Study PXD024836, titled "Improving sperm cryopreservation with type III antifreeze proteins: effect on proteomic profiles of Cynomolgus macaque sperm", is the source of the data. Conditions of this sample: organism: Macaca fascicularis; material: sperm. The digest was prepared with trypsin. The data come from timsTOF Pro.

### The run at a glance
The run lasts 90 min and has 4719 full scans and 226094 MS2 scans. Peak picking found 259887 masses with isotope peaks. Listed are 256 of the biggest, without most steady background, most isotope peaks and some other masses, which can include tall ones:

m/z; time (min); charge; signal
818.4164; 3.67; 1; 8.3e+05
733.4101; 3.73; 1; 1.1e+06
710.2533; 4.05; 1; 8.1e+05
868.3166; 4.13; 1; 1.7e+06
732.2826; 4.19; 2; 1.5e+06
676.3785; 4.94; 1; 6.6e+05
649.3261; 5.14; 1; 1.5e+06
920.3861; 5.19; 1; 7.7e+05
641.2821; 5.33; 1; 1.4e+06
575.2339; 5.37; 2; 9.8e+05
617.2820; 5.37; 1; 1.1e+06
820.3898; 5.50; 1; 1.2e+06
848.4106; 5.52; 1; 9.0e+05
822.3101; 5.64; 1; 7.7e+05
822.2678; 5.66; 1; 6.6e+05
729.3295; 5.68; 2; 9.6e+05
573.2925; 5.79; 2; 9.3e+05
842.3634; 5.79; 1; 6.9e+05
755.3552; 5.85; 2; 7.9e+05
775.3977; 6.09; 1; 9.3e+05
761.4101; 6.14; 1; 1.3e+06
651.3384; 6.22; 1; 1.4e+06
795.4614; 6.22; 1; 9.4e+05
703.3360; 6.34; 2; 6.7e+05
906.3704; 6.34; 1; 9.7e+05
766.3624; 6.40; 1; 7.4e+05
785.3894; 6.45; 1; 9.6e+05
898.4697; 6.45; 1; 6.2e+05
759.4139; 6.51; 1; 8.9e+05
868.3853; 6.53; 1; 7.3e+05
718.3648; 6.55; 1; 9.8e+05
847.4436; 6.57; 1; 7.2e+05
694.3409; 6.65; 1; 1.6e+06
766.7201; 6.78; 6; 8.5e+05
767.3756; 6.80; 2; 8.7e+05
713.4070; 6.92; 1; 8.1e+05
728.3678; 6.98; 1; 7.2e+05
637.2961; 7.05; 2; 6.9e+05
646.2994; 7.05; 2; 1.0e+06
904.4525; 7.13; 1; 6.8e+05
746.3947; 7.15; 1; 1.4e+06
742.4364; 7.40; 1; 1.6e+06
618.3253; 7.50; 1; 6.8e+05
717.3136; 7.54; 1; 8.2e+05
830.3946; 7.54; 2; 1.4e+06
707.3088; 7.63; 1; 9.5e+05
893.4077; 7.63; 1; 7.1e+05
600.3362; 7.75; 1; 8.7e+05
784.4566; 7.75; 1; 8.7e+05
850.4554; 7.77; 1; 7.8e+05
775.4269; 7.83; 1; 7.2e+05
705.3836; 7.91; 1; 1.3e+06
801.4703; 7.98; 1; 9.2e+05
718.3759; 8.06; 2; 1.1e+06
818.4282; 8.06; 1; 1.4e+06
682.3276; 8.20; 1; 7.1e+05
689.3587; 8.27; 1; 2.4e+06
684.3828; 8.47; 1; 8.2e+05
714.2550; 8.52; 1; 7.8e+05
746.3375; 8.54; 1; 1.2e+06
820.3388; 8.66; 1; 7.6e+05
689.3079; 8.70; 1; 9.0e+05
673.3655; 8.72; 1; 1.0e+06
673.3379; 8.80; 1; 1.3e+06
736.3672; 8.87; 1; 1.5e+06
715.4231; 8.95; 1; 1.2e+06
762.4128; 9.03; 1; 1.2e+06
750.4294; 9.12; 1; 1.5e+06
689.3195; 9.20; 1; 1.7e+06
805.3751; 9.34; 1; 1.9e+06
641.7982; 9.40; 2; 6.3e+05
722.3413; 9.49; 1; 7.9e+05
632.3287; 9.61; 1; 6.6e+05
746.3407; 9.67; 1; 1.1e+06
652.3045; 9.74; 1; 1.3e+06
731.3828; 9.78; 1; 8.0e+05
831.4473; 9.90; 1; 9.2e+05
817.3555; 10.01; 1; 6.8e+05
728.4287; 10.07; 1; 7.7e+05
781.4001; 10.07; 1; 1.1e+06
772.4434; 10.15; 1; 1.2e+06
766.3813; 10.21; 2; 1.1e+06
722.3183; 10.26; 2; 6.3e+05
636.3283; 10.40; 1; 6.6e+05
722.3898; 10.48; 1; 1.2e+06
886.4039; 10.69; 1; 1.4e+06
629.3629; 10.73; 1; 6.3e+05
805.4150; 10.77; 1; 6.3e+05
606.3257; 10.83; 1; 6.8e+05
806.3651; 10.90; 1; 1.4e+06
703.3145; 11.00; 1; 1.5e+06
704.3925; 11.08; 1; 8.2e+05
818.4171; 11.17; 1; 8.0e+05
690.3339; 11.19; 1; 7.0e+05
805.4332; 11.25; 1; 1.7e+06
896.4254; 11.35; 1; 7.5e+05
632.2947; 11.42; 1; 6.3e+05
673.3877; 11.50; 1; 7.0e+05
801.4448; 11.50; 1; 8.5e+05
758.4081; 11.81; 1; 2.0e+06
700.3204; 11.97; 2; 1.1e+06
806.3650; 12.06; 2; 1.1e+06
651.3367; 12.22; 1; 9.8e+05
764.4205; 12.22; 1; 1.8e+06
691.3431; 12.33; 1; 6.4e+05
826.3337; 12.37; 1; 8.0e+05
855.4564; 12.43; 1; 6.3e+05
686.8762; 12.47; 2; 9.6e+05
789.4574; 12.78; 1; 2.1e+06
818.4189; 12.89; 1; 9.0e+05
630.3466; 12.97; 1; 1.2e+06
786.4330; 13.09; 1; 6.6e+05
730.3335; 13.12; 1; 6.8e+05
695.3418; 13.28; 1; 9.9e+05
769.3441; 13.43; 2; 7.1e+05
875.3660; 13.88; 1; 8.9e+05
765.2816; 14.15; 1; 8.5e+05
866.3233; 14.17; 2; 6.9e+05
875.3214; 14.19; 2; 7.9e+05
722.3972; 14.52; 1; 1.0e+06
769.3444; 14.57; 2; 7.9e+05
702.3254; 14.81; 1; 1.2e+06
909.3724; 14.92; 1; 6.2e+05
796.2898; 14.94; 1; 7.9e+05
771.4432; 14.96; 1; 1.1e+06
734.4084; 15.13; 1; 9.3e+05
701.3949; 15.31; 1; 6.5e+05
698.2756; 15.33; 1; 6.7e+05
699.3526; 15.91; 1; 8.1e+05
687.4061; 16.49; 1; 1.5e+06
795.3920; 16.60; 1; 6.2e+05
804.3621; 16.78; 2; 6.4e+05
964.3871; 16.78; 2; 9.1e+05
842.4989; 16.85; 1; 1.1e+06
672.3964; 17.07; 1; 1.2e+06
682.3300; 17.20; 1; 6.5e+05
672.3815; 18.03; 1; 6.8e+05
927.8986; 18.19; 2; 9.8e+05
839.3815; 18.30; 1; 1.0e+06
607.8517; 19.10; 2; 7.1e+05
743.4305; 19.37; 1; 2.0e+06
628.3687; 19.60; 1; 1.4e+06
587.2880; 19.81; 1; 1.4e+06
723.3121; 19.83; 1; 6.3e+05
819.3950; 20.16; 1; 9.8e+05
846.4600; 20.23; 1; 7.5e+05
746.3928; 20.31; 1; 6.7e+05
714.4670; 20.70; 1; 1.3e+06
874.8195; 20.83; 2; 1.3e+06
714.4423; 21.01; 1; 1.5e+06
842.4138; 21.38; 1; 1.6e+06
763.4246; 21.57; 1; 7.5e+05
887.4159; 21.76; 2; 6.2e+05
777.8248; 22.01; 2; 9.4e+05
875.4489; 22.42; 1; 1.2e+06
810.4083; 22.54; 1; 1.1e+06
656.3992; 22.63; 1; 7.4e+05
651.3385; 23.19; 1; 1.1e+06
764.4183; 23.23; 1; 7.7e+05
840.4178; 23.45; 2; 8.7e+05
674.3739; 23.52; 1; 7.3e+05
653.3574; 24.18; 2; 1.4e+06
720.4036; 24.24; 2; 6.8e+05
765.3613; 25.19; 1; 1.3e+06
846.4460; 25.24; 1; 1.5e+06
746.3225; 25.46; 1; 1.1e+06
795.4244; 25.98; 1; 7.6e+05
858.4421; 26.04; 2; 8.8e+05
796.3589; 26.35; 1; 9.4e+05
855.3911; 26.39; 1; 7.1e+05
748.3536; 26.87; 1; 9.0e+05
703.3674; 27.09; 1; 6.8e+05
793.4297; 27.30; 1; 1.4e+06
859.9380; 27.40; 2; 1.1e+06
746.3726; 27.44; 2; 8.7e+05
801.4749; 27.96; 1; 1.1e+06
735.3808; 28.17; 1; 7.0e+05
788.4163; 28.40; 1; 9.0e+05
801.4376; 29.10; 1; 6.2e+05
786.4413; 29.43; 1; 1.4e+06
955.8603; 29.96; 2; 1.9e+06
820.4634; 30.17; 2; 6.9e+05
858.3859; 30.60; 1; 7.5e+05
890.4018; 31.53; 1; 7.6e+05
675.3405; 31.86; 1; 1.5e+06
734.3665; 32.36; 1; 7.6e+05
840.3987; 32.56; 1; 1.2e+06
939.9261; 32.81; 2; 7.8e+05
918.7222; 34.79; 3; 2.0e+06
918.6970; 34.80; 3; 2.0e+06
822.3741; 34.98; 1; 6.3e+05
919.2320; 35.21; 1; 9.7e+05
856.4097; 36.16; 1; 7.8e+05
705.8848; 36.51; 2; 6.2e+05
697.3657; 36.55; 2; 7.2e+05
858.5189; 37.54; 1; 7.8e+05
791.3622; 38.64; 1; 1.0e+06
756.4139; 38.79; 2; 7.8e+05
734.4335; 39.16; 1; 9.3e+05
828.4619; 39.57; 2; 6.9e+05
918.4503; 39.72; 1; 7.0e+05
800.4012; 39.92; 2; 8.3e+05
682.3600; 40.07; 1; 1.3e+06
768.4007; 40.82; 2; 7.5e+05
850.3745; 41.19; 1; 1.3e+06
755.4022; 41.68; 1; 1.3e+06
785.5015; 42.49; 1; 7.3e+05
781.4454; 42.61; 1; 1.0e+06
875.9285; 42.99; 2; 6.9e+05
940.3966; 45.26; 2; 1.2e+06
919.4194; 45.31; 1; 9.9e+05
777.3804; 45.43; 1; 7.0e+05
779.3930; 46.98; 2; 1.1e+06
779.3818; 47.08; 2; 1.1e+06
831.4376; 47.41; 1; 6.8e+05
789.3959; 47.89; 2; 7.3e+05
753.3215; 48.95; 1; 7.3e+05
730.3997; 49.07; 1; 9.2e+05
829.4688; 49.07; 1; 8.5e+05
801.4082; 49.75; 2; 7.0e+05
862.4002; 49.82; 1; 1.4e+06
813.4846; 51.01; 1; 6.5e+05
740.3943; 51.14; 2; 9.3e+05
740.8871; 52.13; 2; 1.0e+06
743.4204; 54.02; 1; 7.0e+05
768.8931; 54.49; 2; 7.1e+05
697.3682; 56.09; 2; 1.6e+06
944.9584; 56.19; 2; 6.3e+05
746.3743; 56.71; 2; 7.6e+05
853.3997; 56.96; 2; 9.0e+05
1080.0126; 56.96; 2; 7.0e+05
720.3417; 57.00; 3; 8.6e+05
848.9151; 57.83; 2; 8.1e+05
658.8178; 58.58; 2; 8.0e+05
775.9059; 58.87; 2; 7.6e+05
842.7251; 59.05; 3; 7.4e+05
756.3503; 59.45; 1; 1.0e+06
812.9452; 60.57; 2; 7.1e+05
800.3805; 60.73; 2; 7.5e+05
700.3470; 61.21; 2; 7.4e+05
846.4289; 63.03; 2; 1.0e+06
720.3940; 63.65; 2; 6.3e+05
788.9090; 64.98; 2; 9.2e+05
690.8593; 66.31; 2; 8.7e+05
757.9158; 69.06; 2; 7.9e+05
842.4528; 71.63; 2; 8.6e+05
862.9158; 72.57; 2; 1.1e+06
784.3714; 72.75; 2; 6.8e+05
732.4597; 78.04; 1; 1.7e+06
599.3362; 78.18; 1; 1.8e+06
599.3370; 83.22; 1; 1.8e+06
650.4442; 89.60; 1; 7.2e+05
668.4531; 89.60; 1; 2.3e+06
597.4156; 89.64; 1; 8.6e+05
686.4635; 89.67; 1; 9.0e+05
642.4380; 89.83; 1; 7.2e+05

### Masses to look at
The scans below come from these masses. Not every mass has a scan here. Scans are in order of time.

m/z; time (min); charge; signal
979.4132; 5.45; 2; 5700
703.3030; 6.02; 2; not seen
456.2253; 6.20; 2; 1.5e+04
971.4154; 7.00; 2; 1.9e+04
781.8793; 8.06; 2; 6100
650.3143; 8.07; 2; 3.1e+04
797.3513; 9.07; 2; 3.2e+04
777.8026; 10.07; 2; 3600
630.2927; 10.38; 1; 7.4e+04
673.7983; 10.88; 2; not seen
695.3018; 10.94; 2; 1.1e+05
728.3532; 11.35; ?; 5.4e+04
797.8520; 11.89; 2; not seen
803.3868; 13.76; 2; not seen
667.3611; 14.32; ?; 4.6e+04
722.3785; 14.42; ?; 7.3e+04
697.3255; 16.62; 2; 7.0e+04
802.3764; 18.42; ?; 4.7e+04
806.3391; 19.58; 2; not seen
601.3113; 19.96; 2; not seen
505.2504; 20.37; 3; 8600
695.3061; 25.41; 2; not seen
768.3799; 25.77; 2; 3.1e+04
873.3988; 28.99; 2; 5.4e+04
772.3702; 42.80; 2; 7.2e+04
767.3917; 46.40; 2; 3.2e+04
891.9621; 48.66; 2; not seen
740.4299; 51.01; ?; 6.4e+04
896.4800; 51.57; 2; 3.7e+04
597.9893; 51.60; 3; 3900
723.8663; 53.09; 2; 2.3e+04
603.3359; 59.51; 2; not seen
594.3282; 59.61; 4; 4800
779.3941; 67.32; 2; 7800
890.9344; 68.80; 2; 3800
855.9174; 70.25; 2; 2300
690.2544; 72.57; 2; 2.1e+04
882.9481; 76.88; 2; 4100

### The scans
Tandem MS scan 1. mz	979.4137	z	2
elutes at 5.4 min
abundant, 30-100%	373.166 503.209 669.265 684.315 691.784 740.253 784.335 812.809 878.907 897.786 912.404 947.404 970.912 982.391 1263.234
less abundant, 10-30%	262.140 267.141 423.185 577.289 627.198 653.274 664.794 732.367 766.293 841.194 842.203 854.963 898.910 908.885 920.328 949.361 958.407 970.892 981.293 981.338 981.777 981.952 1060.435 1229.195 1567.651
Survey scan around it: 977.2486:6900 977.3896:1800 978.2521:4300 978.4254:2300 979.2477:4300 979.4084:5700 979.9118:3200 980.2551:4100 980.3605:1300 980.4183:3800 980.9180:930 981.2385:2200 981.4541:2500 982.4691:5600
Fragment matches: y2 at 262.140; y5 at 669.265; y7 at 912.404; b14 at 1567.651; b14²⁺ at 784.335; y3-H2O at 373.166; precursor-NH3²⁺ at 970.912
Putative peptide: AASQTM(ox)PNTQDKDYEDK, probability 0.90

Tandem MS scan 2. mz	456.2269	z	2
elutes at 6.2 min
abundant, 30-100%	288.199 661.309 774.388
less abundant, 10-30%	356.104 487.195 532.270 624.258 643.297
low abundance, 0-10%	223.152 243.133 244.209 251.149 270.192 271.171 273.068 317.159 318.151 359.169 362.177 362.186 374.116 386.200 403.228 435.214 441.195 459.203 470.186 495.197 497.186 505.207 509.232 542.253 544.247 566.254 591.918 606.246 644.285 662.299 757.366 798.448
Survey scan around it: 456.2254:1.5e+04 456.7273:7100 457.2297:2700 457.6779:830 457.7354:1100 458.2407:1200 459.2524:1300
Fragment matches: y2 at 288.199; y3 at 403.228; y4 at 532.270; y5 at 661.309; y6 at 774.388; b2 at 251.149; b4 at 509.232; b5 at 624.258; y2-H2O at 270.192; y2-NH3 at 271.171; y3-NH3 at 386.200; y5-H2O at 643.297; y5-NH3 at 644.285; y6-NH3 at 757.366; b3-H2O at 362.177; b5-H2O at 606.246; a2 at 223.152; LE internal at 243.133; EED-H2O internal at 356.104; EED internal at 374.116
Putative peptide: HLEEDLR, probability 0.99

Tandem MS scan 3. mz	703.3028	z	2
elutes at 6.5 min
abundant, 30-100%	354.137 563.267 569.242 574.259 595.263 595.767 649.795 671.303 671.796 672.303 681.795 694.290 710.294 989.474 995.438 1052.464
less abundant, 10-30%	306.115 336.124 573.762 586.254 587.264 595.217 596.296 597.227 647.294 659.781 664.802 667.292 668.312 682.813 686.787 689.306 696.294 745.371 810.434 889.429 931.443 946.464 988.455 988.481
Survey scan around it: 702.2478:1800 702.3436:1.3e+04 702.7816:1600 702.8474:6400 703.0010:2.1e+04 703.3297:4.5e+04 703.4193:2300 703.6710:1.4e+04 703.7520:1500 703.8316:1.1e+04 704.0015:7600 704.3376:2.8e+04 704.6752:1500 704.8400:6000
Fragment matches: y4 at 563.267; y5 at 710.294; y7 at 995.438; y8 at 1052.464; y9²⁺ at 595.263; y10²⁺ at 659.781; b3 at 354.137; b5 at 597.227; b6 at 696.294; y6-CH4SO at 745.371; y7-CH4SO at 931.443; b3-H2O at 336.124; a5 at 569.242; precursor-CH4SO²⁺ at 671.303; precursor-H2O²⁺ at 694.290; y9²⁺ M+1 at 595.767
Putative peptide: SEHGWVM(ox)C(cam)GK(carb)R, probability 0.90

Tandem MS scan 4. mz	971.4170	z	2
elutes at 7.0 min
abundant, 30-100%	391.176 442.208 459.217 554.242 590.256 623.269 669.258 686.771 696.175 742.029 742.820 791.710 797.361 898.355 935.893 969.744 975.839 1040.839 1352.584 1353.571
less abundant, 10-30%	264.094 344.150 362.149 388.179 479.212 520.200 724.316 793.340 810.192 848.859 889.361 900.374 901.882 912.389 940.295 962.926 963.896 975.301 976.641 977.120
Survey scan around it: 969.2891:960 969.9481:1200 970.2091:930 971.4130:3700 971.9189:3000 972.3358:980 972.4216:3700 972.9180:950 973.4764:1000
Fragment matches: y3 at 391.176; y4 at 554.242; y5 at 669.258; y6 at 797.361; y7 at 912.389; y11 at 1352.584; y15²⁺ at 900.374; y16²⁺ at 935.893; b5 at 459.217; b6 at 590.256; b16²⁺ at 898.355; b16-H2O²⁺ at 889.361; ASQT internal at 388.179
Putative peptide: AASQTMPNTQDKDYEDK, probability 0.99

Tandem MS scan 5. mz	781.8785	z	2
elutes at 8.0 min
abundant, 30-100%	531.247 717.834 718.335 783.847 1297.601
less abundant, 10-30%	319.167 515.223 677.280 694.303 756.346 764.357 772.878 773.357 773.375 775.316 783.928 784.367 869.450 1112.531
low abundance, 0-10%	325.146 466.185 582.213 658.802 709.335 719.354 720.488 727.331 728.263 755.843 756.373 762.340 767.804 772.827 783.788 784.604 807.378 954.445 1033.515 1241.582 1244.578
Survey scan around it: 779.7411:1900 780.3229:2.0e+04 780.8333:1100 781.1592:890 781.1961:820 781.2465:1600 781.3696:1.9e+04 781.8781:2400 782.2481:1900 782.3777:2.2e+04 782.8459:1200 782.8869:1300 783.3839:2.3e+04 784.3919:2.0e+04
Fragment matches: y3 at 319.167; y5 at 531.247; y6 at 694.303; y7 at 807.378; y8 at 954.445; y10 at 1112.531; y12 at 1297.601; y13²⁺ at 717.834; b7 at 756.373; b8 at 869.450; b11 at 1244.578; y6-NH3 at 677.280; y13-NH3²⁺ at 709.335; precursor-H2O²⁺ at 772.878; precursor-NH3²⁺ at 773.375; y13²⁺ M+1 at 718.335
Putative peptide: KHGQGTFIYPDGSR, probability 0.99

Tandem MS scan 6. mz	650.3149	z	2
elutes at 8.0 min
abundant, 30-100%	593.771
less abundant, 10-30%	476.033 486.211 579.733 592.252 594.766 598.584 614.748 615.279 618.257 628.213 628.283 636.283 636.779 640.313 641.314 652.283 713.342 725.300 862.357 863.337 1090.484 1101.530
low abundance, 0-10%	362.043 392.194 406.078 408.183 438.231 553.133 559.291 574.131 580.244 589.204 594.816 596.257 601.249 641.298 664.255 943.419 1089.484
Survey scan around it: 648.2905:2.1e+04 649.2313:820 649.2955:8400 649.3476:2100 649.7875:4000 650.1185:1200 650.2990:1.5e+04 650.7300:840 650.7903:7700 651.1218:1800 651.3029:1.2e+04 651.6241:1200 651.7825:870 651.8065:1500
Fragment matches: y7 at 725.300; y8 at 862.357; y10 at 1089.484; y11²⁺ at 593.771; y9-H2O at 943.419; precursor-H2O²⁺ at 641.314
Putative peptide: IPQVHTMDSSGK, probability 0.90

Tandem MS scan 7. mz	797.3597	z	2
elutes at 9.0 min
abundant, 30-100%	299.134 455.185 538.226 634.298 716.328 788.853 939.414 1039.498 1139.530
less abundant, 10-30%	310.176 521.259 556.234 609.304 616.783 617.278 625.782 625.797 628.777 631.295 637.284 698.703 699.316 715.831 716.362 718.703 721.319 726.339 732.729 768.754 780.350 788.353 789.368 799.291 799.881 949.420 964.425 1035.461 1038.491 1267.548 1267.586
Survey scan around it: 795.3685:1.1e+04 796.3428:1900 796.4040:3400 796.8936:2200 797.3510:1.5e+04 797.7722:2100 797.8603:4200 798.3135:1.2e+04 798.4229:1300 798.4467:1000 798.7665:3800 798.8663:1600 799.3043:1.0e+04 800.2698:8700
Fragment matches: y2 at 310.176; y5 at 631.295; y8 at 939.414; y9 at 1038.491; y10 at 1139.530; y11 at 1267.586; y11²⁺ at 634.298; y12²⁺ at 715.831; b3 at 455.185; b4 at 556.234; y11-NH3²⁺ at 625.797; b4-H2O at 538.226; b5-H2O at 637.284; a2 at 299.134; precursor-H2O²⁺ at 788.353; precursor-NH3²⁺ at 788.853; y12²⁺ M+1 at 716.328; y9 M+1 at 1039.498
Putative peptide: YYQTVGNHASYYK, probability 0.99

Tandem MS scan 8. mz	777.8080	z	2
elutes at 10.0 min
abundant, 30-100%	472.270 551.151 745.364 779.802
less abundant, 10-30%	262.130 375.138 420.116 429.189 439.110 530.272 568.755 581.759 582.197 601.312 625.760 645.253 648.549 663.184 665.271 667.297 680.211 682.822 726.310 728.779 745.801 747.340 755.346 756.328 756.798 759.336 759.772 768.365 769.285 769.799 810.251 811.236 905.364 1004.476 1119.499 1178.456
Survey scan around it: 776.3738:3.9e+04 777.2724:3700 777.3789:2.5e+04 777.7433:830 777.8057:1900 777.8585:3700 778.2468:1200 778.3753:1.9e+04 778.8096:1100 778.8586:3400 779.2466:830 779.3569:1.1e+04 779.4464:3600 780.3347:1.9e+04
Fragment matches: y4 at 472.270; y5 at 601.312; y7 at 745.364; b4 at 551.151; b6 at 810.251; precursor-NH3²⁺ at 769.285
Putative peptide: C(cam)EM(ox)NQMSGEPLDK, probability 0.85

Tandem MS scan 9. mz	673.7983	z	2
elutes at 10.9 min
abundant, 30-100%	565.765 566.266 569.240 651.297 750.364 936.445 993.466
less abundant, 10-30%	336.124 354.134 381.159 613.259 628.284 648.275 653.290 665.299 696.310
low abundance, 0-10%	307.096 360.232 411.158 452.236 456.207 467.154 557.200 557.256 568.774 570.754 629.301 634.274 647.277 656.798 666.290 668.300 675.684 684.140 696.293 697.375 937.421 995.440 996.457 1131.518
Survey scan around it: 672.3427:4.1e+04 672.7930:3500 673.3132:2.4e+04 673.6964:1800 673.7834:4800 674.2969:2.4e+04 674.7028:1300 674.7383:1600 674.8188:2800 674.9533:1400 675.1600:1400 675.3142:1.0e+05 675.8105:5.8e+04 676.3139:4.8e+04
Against scan 3, the neutral mass is about 59.01 Da lighter. Recurring here: scan 3's b3 and b6. Moved by the same mass, divided by the ion's charge: scan 3's y5 to 651.297, y7 to 936.445, y8 to 993.466, y9²⁺ to 565.765.
Fragment matches: y3 at 360.232; y5 at 651.297; y6 at 750.364; y7 at 936.445; y8 at 993.466; y9²⁺ at 565.765; b3 at 354.134; b4 at 411.158; b6 at 696.310; y5-NH3 at 634.274; y9-NH3²⁺ at 557.256; b3-H2O at 336.124
Putative peptide: SEHGWVMC(cam)GKR, probability 0.99

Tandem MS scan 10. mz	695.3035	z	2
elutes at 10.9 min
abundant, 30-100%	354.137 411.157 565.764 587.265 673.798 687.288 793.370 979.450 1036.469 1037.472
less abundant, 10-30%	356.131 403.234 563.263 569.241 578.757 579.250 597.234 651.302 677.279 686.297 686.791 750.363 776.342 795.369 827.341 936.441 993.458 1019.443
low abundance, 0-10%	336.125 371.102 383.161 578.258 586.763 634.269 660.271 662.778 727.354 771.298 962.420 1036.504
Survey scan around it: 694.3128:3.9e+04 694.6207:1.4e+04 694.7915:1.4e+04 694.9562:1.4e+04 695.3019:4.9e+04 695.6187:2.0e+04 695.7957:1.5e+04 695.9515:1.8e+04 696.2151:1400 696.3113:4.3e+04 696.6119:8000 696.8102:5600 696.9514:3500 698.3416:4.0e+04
Relative to scan 3, the neutral mass is about 16.00 Da lighter. The peaks in common include scan 3's b3, b5 and y4. Moved by the same mass, divided by the ion's charge: that scan's y7 to 979.450, y8 to 1036.469, y9²⁺ to 587.265.
Fragment matches: y3 at 403.234; y4 at 563.263; y6 at 793.370; y7 at 979.450; y8 at 1036.469; y9²⁺ at 587.265; b3 at 354.137; b4 at 411.157; b5 at 597.234; b7 at 827.341; y5-NH3 at 677.279; y6-NH3 at 776.342; y7-NH3 at 962.420; y8-NH3 at 1019.443; y9-NH3²⁺ at 578.757; b3-H2O at 336.125; a4 at 383.161; a5 at 569.241; precursor-H2O²⁺ at 686.297; precursor-NH3²⁺ at 686.791; y8 M+1 at 1037.472
Putative peptide: SEHGWVMC(cam)GK(carb)R, probability 0.80

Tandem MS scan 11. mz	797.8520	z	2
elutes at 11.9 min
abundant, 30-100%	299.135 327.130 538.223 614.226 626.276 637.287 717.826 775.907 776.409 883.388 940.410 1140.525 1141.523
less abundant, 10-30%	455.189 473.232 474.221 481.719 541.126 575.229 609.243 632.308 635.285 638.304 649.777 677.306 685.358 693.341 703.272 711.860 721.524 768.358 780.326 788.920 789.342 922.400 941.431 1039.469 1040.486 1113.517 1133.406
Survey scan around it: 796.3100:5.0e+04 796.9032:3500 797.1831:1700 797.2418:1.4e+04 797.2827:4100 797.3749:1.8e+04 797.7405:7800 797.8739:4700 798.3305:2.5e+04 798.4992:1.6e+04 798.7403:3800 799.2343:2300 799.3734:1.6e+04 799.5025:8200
Relative to scan 7, this peptide measures about 0.98 Da heavier. Shared peaks include scan 7's b3. Moved by the same mass: that scan's y8 to 940.410, y9 to 1039.469, y10 to 1140.525.
Fragment matches: y3 at 473.232; y6 at 768.358; y7 at 883.388; y8 at 940.410; y9 at 1039.469; y10 at 1140.525; b2 at 327.130; b3 at 455.189; y8-H2O at 922.400; y11-NH3²⁺ at 626.276; b4-H2O at 538.223; b5-H2O at 637.287; a2 at 299.135; precursor-NH3²⁺ at 789.342
Putative peptide: YYQTVGN(deam)HASYYK, probability 0.98

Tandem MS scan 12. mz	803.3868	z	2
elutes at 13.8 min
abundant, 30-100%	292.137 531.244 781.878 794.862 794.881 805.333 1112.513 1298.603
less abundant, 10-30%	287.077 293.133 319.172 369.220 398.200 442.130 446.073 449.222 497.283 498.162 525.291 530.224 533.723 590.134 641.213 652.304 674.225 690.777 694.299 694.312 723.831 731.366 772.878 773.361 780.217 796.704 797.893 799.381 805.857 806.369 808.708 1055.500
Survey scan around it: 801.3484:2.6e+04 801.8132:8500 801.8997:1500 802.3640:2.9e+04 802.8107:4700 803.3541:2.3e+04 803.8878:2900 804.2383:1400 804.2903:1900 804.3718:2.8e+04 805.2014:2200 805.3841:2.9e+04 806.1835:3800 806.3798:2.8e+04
Fragment matches: y3 at 319.172; y5 at 531.244; y6 at 694.312; y9 at 1055.500; y10 at 1112.513; b6 at 652.304; b7 at 799.381; b2-NH3 at 292.137; precursor-NH3²⁺ at 794.881
Putative peptide: K(carb)HGQGTFIYPDGSR, probability 0.40

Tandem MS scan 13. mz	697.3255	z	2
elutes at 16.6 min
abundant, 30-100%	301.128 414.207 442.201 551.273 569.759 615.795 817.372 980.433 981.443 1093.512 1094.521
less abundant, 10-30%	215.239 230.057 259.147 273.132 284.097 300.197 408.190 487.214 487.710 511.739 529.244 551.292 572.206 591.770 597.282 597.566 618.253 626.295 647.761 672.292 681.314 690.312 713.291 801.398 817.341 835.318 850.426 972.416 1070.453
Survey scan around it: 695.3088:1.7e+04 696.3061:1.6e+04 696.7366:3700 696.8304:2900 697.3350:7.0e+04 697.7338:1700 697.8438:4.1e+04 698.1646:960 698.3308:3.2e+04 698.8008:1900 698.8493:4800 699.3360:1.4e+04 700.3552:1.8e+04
Fragment matches: y4 at 551.273; y6 at 817.372; y7 at 980.433; y8 at 1093.512; y9²⁺ at 615.795; b2 at 301.128; b3 at 414.207; b7 at 972.416; a2 at 273.132
Putative peptide: YHIYHEEFQK, probability 0.99

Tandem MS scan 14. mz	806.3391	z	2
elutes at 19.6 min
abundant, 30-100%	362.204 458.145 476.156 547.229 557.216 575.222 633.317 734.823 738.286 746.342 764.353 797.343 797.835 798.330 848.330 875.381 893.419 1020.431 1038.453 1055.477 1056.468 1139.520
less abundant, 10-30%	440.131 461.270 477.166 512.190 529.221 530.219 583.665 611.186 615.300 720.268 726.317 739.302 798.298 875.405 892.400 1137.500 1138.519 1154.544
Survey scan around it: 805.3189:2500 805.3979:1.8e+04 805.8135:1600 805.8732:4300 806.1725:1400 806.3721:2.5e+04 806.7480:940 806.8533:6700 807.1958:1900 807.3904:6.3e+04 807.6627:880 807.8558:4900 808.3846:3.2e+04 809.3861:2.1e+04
Fragment matches: y3 at 362.204; y4 at 461.270; y6 at 633.317; y7 at 764.353; y8 at 892.400; y9 at 1055.477; y10 at 1154.544; b5 at 458.145; b6 at 557.216; b7 at 720.268; b8 at 848.330; y6-H2O at 615.300; y7-H2O at 746.342; y8-NH3 at 875.381; y9-NH3 at 1038.453; y10-NH3 at 1137.500; y13-NH3²⁺ at 734.823; b5-H2O at 440.131; a6 at 529.221; precursor-H2O²⁺ at 797.343; precursor-NH3²⁺ at 797.835; precursor-NH3²⁺ M+1 at 798.330
Putative peptide: S(-h2o)GDSEVYQMGDVSQK, probability 0.10 / SGD(-h2o)SEVYQMGDVSQK, probability 0.10 / SGDS(-h2o)EVYQMGDVSQK, probability 0.10 / SGDSE(-h2o)VYQMGDVSQK, probability 0.10
The doubt is over which residue is modified.

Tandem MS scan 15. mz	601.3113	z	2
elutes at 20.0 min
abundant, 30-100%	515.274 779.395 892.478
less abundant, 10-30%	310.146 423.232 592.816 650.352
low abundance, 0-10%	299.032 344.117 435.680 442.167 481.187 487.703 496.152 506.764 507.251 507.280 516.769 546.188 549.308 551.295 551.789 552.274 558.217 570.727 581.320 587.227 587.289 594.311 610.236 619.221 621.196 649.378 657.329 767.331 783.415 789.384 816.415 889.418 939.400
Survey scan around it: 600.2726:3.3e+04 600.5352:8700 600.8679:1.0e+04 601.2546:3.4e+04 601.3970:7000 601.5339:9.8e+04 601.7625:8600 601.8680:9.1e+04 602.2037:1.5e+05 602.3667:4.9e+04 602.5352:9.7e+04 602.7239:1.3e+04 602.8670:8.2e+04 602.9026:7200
Fragment matches: y5 at 549.308; y6 at 650.352; y7 at 779.395; y8 at 892.478; y9²⁺ at 515.274; b3 at 310.146; b4 at 423.232; b5 at 552.274; y9-NH3²⁺ at 506.764
Putative peptide: TAHLETGGFIR, probability 0.99

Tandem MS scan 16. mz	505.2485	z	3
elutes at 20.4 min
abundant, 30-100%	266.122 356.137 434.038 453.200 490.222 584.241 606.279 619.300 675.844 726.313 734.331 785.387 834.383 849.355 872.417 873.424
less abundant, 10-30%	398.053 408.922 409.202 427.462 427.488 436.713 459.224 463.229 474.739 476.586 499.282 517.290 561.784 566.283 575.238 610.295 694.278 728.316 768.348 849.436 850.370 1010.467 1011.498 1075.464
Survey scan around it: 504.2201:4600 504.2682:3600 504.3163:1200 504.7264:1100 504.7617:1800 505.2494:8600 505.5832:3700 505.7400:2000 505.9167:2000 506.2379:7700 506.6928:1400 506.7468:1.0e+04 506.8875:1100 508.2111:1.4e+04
Fragment matches: y4 at 517.290; y6 at 785.387; y7 at 872.417; y7²⁺ at 436.713; y9²⁺ at 561.784; y10²⁺ at 619.300; y11²⁺ at 675.844; y4-H2O at 499.282; y10-H2O²⁺ at 610.295; b8-H2O²⁺ at 490.222; HSM internal at 356.137; y7 M+1 at 873.424
Putative peptide: YLDIHSMHQLEK, probability 0.99

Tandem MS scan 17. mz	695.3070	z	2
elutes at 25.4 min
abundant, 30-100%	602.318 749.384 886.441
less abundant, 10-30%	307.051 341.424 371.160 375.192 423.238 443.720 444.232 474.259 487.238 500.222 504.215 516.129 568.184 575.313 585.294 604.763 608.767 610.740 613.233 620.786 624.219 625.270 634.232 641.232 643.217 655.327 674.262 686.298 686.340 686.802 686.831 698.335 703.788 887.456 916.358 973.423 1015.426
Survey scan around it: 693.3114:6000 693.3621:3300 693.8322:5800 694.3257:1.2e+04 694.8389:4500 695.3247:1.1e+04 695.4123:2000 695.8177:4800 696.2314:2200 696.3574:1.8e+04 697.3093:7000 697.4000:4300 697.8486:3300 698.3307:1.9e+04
Fragment matches: y3 at 375.192; y4 at 474.259; y5 at 602.318; y6 at 749.384; y7 at 886.441; y7²⁺ at 443.720; y8²⁺ at 487.238; b6 at 641.232; b8 at 916.358; b9 at 1015.426; y5-NH3 at 585.294; a6 at 613.233; precursor-H2O²⁺ at 686.298; precursor-NH3²⁺ at 686.802; SHFQ internal at 500.222
Putative peptide: C(pyrocam)VSSSHFQVAER, probability 0.70

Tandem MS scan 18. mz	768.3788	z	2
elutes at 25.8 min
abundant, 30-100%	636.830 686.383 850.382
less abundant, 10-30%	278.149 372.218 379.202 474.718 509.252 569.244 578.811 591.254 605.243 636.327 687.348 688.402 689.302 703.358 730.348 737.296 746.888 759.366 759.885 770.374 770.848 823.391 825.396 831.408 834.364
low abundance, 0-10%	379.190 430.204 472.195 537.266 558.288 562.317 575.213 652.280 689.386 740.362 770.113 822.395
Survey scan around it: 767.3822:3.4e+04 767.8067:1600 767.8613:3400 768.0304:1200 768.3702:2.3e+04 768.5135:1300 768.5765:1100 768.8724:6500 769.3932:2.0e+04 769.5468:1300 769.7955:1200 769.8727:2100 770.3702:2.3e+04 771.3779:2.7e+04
Fragment matches: y2 at 278.149; y3 at 379.202; y6 at 686.383; y10²⁺ at 578.811; y11²⁺ at 636.327; b6 at 737.296; b7 at 850.382; b5-H2O at 605.243; precursor-H2O²⁺ at 759.366
Putative peptide: TYDKDNIPPLTMK, probability 0.90

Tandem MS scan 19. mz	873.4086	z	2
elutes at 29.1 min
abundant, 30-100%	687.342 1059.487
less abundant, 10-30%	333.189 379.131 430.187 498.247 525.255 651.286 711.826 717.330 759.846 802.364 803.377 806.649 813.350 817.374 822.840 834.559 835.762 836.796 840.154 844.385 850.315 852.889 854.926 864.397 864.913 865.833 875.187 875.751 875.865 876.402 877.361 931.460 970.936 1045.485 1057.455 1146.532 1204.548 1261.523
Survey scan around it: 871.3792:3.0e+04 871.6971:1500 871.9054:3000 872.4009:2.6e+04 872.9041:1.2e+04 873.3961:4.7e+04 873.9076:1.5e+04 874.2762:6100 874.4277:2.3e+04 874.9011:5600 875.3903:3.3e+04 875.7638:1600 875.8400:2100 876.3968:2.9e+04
Fragment matches: y2 at 333.189; y5 at 687.342; y6 at 802.364; y8 at 1045.485; y9 at 1146.532; y13²⁺ at 759.846; b4 at 430.187; b10 at 1059.487; b5-H2O at 525.255; precursor-H2O²⁺ at 864.397
Putative peptide: LNSDIGTDKDPEQWK, probability 0.99

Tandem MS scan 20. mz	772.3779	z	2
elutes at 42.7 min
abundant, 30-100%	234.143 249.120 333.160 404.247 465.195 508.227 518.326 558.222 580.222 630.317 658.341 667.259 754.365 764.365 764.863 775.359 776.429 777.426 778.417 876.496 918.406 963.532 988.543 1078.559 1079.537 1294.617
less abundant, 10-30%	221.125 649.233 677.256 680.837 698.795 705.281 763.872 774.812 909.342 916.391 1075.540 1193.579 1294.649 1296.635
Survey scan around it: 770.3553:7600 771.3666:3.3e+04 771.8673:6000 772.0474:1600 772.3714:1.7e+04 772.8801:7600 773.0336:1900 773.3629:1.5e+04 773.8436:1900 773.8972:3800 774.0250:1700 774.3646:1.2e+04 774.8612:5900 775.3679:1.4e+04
Fragment matches: none made
Putative peptide: none found

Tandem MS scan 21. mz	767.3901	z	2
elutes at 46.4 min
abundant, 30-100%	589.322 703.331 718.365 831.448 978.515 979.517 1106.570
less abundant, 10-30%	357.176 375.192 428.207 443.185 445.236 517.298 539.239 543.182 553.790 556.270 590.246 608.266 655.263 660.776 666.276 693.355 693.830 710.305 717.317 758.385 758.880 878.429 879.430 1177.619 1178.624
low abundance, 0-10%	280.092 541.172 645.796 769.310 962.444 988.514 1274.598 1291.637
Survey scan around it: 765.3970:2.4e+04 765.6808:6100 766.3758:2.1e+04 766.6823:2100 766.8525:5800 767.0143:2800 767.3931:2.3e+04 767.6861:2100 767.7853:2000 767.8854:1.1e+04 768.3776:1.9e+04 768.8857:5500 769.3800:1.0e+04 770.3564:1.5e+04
Fragment matches: y3 at 375.192; y5 at 589.322; y6 at 718.365; y7 at 831.448; y8 at 978.515; y9 at 1106.570; y9²⁺ at 553.790; y10 at 1177.619; y11 at 1291.637; b3 at 357.176; b4 at 428.207; b5 at 556.270; b6 at 703.331; b5-NH3 at 539.239; precursor-H2O²⁺ at 758.385; precursor-NH3²⁺ at 758.880; ENAQ internal at 443.185; y8 M+1 at 979.517; y10 M+1 at 1178.624
Putative peptide: IENAQFLETIEAR, probability 0.99

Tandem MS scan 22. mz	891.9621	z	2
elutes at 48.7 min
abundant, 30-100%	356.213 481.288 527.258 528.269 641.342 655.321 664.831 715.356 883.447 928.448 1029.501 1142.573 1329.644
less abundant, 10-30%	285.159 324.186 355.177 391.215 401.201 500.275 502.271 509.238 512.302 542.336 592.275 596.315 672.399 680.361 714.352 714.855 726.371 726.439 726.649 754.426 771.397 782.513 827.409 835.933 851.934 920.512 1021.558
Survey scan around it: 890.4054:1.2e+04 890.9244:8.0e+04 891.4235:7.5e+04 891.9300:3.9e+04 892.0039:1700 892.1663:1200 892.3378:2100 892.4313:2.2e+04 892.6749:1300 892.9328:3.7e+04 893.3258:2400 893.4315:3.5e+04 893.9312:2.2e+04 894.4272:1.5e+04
Fragment matches: y4 at 527.258; y5 at 655.321; y6 at 726.371; y7 at 827.409; y8 at 928.448; y9 at 1029.501; y10 at 1142.573; y12²⁺ at 664.831; y13²⁺ at 714.352; b3 at 356.213; b6 at 641.342; b7 at 754.426; precursor-NH3²⁺ at 883.447; DAIT internal at 401.201
Putative peptide: IEIVDAITTTAQSHQR, probability 0.99

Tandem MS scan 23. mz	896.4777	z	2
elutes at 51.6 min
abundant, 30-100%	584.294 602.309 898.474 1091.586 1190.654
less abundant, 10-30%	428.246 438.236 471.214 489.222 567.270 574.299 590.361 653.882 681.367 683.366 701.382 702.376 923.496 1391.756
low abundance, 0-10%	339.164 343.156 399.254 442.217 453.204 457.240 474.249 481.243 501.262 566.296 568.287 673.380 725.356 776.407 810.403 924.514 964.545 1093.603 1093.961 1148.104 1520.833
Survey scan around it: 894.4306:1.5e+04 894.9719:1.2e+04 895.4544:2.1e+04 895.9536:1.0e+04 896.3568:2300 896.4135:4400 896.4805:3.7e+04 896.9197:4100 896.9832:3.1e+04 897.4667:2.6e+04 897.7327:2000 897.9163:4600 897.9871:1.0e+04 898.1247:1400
Fragment matches: y5 at 568.287; y6 at 681.367; y7 at 810.403; y8 at 923.496; y10 at 1091.586; y11 at 1190.654; b5 at 489.222; b6 at 602.309; b7 at 701.382; b5-H2O at 471.214; b6-H2O at 584.294; b7-H2O at 683.366; b10-H2O at 964.545; b14-H2O at 1391.756; a7 at 673.380; VQSI internal at 428.246
Putative peptide: SSVQSIVPALEIANAHR, probability 0.90

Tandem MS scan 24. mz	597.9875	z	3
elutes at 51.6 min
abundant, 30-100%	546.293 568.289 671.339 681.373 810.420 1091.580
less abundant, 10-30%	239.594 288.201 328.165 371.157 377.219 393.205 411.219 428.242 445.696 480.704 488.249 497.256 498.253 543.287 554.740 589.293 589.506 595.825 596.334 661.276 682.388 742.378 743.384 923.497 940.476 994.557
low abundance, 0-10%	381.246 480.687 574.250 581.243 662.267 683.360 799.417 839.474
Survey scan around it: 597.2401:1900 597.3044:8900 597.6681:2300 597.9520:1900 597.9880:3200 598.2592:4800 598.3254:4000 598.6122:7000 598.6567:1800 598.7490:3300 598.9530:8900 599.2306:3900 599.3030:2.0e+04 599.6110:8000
The same neutral mass as scan 23, at another charge and at about the same time. The peaks in common include that scan's y5, y6, y7, y8 and y10.
Fragment matches: y4 at 497.256; y5 at 568.289; y6 at 681.373; y7 at 810.420; y8 at 923.497; y9 at 994.557; y10 at 1091.580; y10²⁺ at 546.293; y11²⁺ at 595.825; b7-H2O at 683.360; IVPA internal at 381.246; PALE internal at 411.219
Putative peptide: SSVQSIVPALEIANAHR, probability 0.99

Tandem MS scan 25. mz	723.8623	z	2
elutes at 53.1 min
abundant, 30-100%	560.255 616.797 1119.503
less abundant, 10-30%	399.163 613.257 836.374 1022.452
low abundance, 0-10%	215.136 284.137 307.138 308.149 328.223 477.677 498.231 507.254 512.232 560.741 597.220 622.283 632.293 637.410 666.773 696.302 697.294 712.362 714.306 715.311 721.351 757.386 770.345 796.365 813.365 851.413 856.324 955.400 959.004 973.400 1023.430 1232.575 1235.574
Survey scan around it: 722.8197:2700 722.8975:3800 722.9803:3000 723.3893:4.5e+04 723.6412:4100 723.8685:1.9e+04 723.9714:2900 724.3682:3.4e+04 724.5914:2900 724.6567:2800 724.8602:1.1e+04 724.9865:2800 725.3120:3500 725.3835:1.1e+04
Fragment matches: y2 at 307.138; y4 at 507.254; y5 at 622.283; y6 at 721.351; y7 at 836.374; y8 at 1022.452; y9 at 1119.503; y9²⁺ at 560.255; y10 at 1232.575; y10²⁺ at 616.797; b2 at 215.136; b3 at 328.223; PW internal at 284.137; PWD internal at 399.163; PWDV internal at 498.231; PWDVD internal at 613.257; PWDVDT internal at 714.306
Putative peptide: TILPWDVDTVC(cam)K, probability 0.50 / TIIPWDVDTVC(cam)K, probability 0.50
The I/L forms fit the peaks equally well.

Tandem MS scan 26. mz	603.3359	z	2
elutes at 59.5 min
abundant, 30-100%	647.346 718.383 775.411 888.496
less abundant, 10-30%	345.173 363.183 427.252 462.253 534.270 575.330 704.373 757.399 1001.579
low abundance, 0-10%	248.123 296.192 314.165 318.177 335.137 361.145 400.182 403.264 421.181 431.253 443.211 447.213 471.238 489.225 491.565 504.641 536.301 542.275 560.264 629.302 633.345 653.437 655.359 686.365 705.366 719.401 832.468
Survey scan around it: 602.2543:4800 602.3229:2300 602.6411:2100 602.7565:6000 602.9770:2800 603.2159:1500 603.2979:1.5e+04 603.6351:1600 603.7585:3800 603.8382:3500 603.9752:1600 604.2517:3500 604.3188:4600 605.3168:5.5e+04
Fragment matches: y3 at 363.183; y4 at 462.253; y5 at 575.330; y6 at 704.373; y7 at 775.411; y8 at 888.496; y9 at 1001.579; b3 at 318.177; b4 at 431.253; y3-H2O at 345.173; y6-H2O at 686.365; y7-H2O at 757.399; a4 at 403.264; IAE internal at 314.165; IIAE internal at 427.252; EIVE internal at 471.238
Putative peptide: GFIIAEIVESK, probability 0.99

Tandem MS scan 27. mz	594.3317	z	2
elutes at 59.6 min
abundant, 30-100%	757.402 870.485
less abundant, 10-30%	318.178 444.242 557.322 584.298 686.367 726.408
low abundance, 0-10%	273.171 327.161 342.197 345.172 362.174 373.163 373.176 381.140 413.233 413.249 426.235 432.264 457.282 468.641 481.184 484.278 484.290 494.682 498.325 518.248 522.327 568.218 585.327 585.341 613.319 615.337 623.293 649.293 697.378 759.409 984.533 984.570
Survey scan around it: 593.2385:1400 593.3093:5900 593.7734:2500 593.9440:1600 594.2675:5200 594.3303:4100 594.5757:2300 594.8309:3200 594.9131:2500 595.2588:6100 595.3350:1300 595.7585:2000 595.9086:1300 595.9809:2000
Fragment matches: y3 at 345.172; y4 at 444.242; y5 at 557.322; y6 at 686.367; y7 at 757.402; y8 at 870.485; b3 at 318.178; y3-H2O at 327.161; y4-H2O at 426.235; b4-H2O at 413.249; b5-H2O at 484.290; b7-H2O at 726.408; precursor-H2O²⁺ at 585.327; EIV internal at 342.197; AEIV internal at 413.233
Putative peptide: GFIIAEIVES(-h2o)K, probability 0.20 / GFIIAEIVE(-h2o)SK, probability 0.20
The doubt is over which residue is modified.

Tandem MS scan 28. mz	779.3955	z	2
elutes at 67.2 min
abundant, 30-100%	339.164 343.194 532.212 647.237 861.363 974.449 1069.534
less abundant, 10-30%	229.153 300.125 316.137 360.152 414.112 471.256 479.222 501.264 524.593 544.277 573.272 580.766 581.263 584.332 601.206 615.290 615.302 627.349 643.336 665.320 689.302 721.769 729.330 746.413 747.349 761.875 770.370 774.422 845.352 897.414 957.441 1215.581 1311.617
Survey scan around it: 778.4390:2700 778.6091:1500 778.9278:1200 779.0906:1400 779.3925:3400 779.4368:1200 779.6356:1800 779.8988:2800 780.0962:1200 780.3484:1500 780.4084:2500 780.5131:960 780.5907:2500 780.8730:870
Fragment matches: y2 at 229.153; y3 at 343.194; y4 at 471.256; y5 at 584.332; b5 at 501.264; b6 at 615.302; b8 at 861.363; b9 at 974.449; b11 at 1215.581; b9-NH3 at 957.441; b10-H2O at 1069.534; b12-H2O at 1311.617; MDI internal at 360.152
Putative peptide: TISAQNMDILQNPL, probability 0.99

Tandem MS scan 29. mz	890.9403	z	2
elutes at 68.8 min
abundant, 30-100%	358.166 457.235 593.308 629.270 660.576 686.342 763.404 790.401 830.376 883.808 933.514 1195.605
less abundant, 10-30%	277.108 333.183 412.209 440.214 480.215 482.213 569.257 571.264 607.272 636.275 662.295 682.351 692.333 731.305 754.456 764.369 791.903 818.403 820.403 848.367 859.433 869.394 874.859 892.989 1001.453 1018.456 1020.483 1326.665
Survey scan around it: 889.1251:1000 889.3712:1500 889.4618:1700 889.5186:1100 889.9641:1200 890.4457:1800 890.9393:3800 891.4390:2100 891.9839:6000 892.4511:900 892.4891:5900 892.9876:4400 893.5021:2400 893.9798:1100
Fragment matches: y3 at 333.183; y4 at 480.215; y5 at 593.308; y7 at 763.404; y9 at 933.514; y11 at 1195.605; y15²⁺ at 790.401; b4 at 358.166; b5 at 457.235; b8 at 848.367; b10 at 1018.456; b5-NH3 at 440.214; b6-NH3 at 569.257; b8-H2O at 830.376; b10-NH3 at 1001.453
Putative peptide: SNVGVEDFGLGLLM(ox)ASR, probability 0.99

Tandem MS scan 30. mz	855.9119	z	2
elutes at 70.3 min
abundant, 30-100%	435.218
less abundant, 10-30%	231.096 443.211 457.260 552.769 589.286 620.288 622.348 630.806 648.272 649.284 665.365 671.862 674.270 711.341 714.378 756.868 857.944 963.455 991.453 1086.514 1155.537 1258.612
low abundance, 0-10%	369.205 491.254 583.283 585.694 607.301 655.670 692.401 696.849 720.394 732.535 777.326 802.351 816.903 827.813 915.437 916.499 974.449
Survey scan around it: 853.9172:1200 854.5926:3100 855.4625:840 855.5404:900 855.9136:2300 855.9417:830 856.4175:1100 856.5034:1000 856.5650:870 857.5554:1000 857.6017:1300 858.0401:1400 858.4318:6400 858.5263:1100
Fragment matches: y4 at 435.218; y6 at 607.301; y7 at 720.394; b2 at 231.096; b4 at 457.260; b6 at 777.326; b8 at 991.453; y6-H2O at 589.286; y9-H2O at 916.499; b9-H2O at 1086.514; b11-H2O at 1258.612; a8 at 963.455
Putative peptide: TEIIC(cam)C(cam)TLIATPVGY, probability 0.90

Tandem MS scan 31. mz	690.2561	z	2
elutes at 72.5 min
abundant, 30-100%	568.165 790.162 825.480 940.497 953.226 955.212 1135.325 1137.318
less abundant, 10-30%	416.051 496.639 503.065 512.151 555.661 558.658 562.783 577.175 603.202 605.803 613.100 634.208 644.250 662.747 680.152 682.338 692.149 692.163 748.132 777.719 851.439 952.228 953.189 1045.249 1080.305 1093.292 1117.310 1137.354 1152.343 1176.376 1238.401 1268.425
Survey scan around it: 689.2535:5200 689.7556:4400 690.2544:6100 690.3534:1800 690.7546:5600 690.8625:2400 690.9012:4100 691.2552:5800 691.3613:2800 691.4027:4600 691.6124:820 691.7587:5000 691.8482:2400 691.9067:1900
Fragment matches: none made
Putative peptide: unknown

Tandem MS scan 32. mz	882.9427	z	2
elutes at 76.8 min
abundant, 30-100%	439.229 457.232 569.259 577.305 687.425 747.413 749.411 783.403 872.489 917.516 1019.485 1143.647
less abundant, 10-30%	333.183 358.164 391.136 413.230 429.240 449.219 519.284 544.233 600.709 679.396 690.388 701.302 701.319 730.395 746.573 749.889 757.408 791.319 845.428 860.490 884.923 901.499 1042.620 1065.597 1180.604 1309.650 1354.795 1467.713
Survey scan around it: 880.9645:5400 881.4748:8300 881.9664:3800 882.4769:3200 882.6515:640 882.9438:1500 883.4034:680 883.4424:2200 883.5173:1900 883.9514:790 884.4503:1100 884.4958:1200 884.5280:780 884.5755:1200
Compared with scan 29, this peptide measures about 16.00 Da lighter. Shared peaks include that scan's b4, b5 and y3. Moved by the same mass: scan 29's y5 to 577.305, y7 to 747.413, y9 to 917.516.
Fragment matches: y3 at 333.183; y5 at 577.305; y6 at 690.388; y7 at 747.413; y8 at 860.490; y9 at 917.516; b4 at 358.164; b5 at 457.232; b7 at 701.302; b5-H2O at 439.229; b6-NH3 at 569.259; a5 at 429.240
Putative peptide: SNVGVEDFGLGLLMASR, probability 0.99

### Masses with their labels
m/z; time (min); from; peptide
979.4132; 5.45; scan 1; AASQTM(ox)PNTQDKDYEDK
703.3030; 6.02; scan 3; SEHGWVM(ox)C(cam)GK(carb)R
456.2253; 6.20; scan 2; HLEEDLR
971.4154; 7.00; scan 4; AASQTMPNTQDKDYEDK
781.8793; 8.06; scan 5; KHGQGTFIYPDGSR
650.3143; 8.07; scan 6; IPQVHTMDSSGK
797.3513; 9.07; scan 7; YYQTVGNHASYYK
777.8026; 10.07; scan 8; C(cam)EM(ox)NQMSGEPLDK
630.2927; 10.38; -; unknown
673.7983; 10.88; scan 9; SEHGWVMC(cam)GKR
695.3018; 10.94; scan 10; SEHGWVMC(cam)GK(carb)R (uncertain)
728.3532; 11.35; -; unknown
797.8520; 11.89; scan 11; YYQTVGN(deam)HASYYK
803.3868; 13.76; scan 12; K(carb)HGQGTFIYPDGSR (only a guess)
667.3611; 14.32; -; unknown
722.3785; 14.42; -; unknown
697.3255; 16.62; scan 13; YHIYHEEFQK
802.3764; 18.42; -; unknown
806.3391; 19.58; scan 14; S(-h2o)GDSEVYQMGDVSQK (only a guess)
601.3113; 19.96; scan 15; TAHLETGGFIR
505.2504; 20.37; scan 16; YLDIHSMHQLEK
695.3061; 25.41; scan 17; C(pyrocam)VSSSHFQVAER (uncertain)
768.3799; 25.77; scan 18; TYDKDNIPPLTMK
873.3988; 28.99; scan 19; LNSDIGTDKDPEQWK
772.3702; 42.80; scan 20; unknown
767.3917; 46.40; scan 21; IENAQFLETIEAR
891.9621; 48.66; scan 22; IEIVDAITTTAQSHQR
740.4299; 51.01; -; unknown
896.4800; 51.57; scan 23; SSVQSIVPALEIANAHR
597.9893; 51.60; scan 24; SSVQSIVPALEIANAHR
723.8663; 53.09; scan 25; TILPWDVDTVC(cam)K (I or L uncertain)
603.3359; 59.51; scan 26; GFIIAEIVESK
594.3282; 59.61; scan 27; GFIIAEIVES(-h2o)K (only a guess)
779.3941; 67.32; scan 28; TISAQNMDILQNPL
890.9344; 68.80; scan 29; SNVGVEDFGLGLLM(ox)ASR
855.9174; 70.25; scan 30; TEIIC(cam)C(cam)TLIATPVGY
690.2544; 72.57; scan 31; unknown
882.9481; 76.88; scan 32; SNVGVEDFGLGLLMASR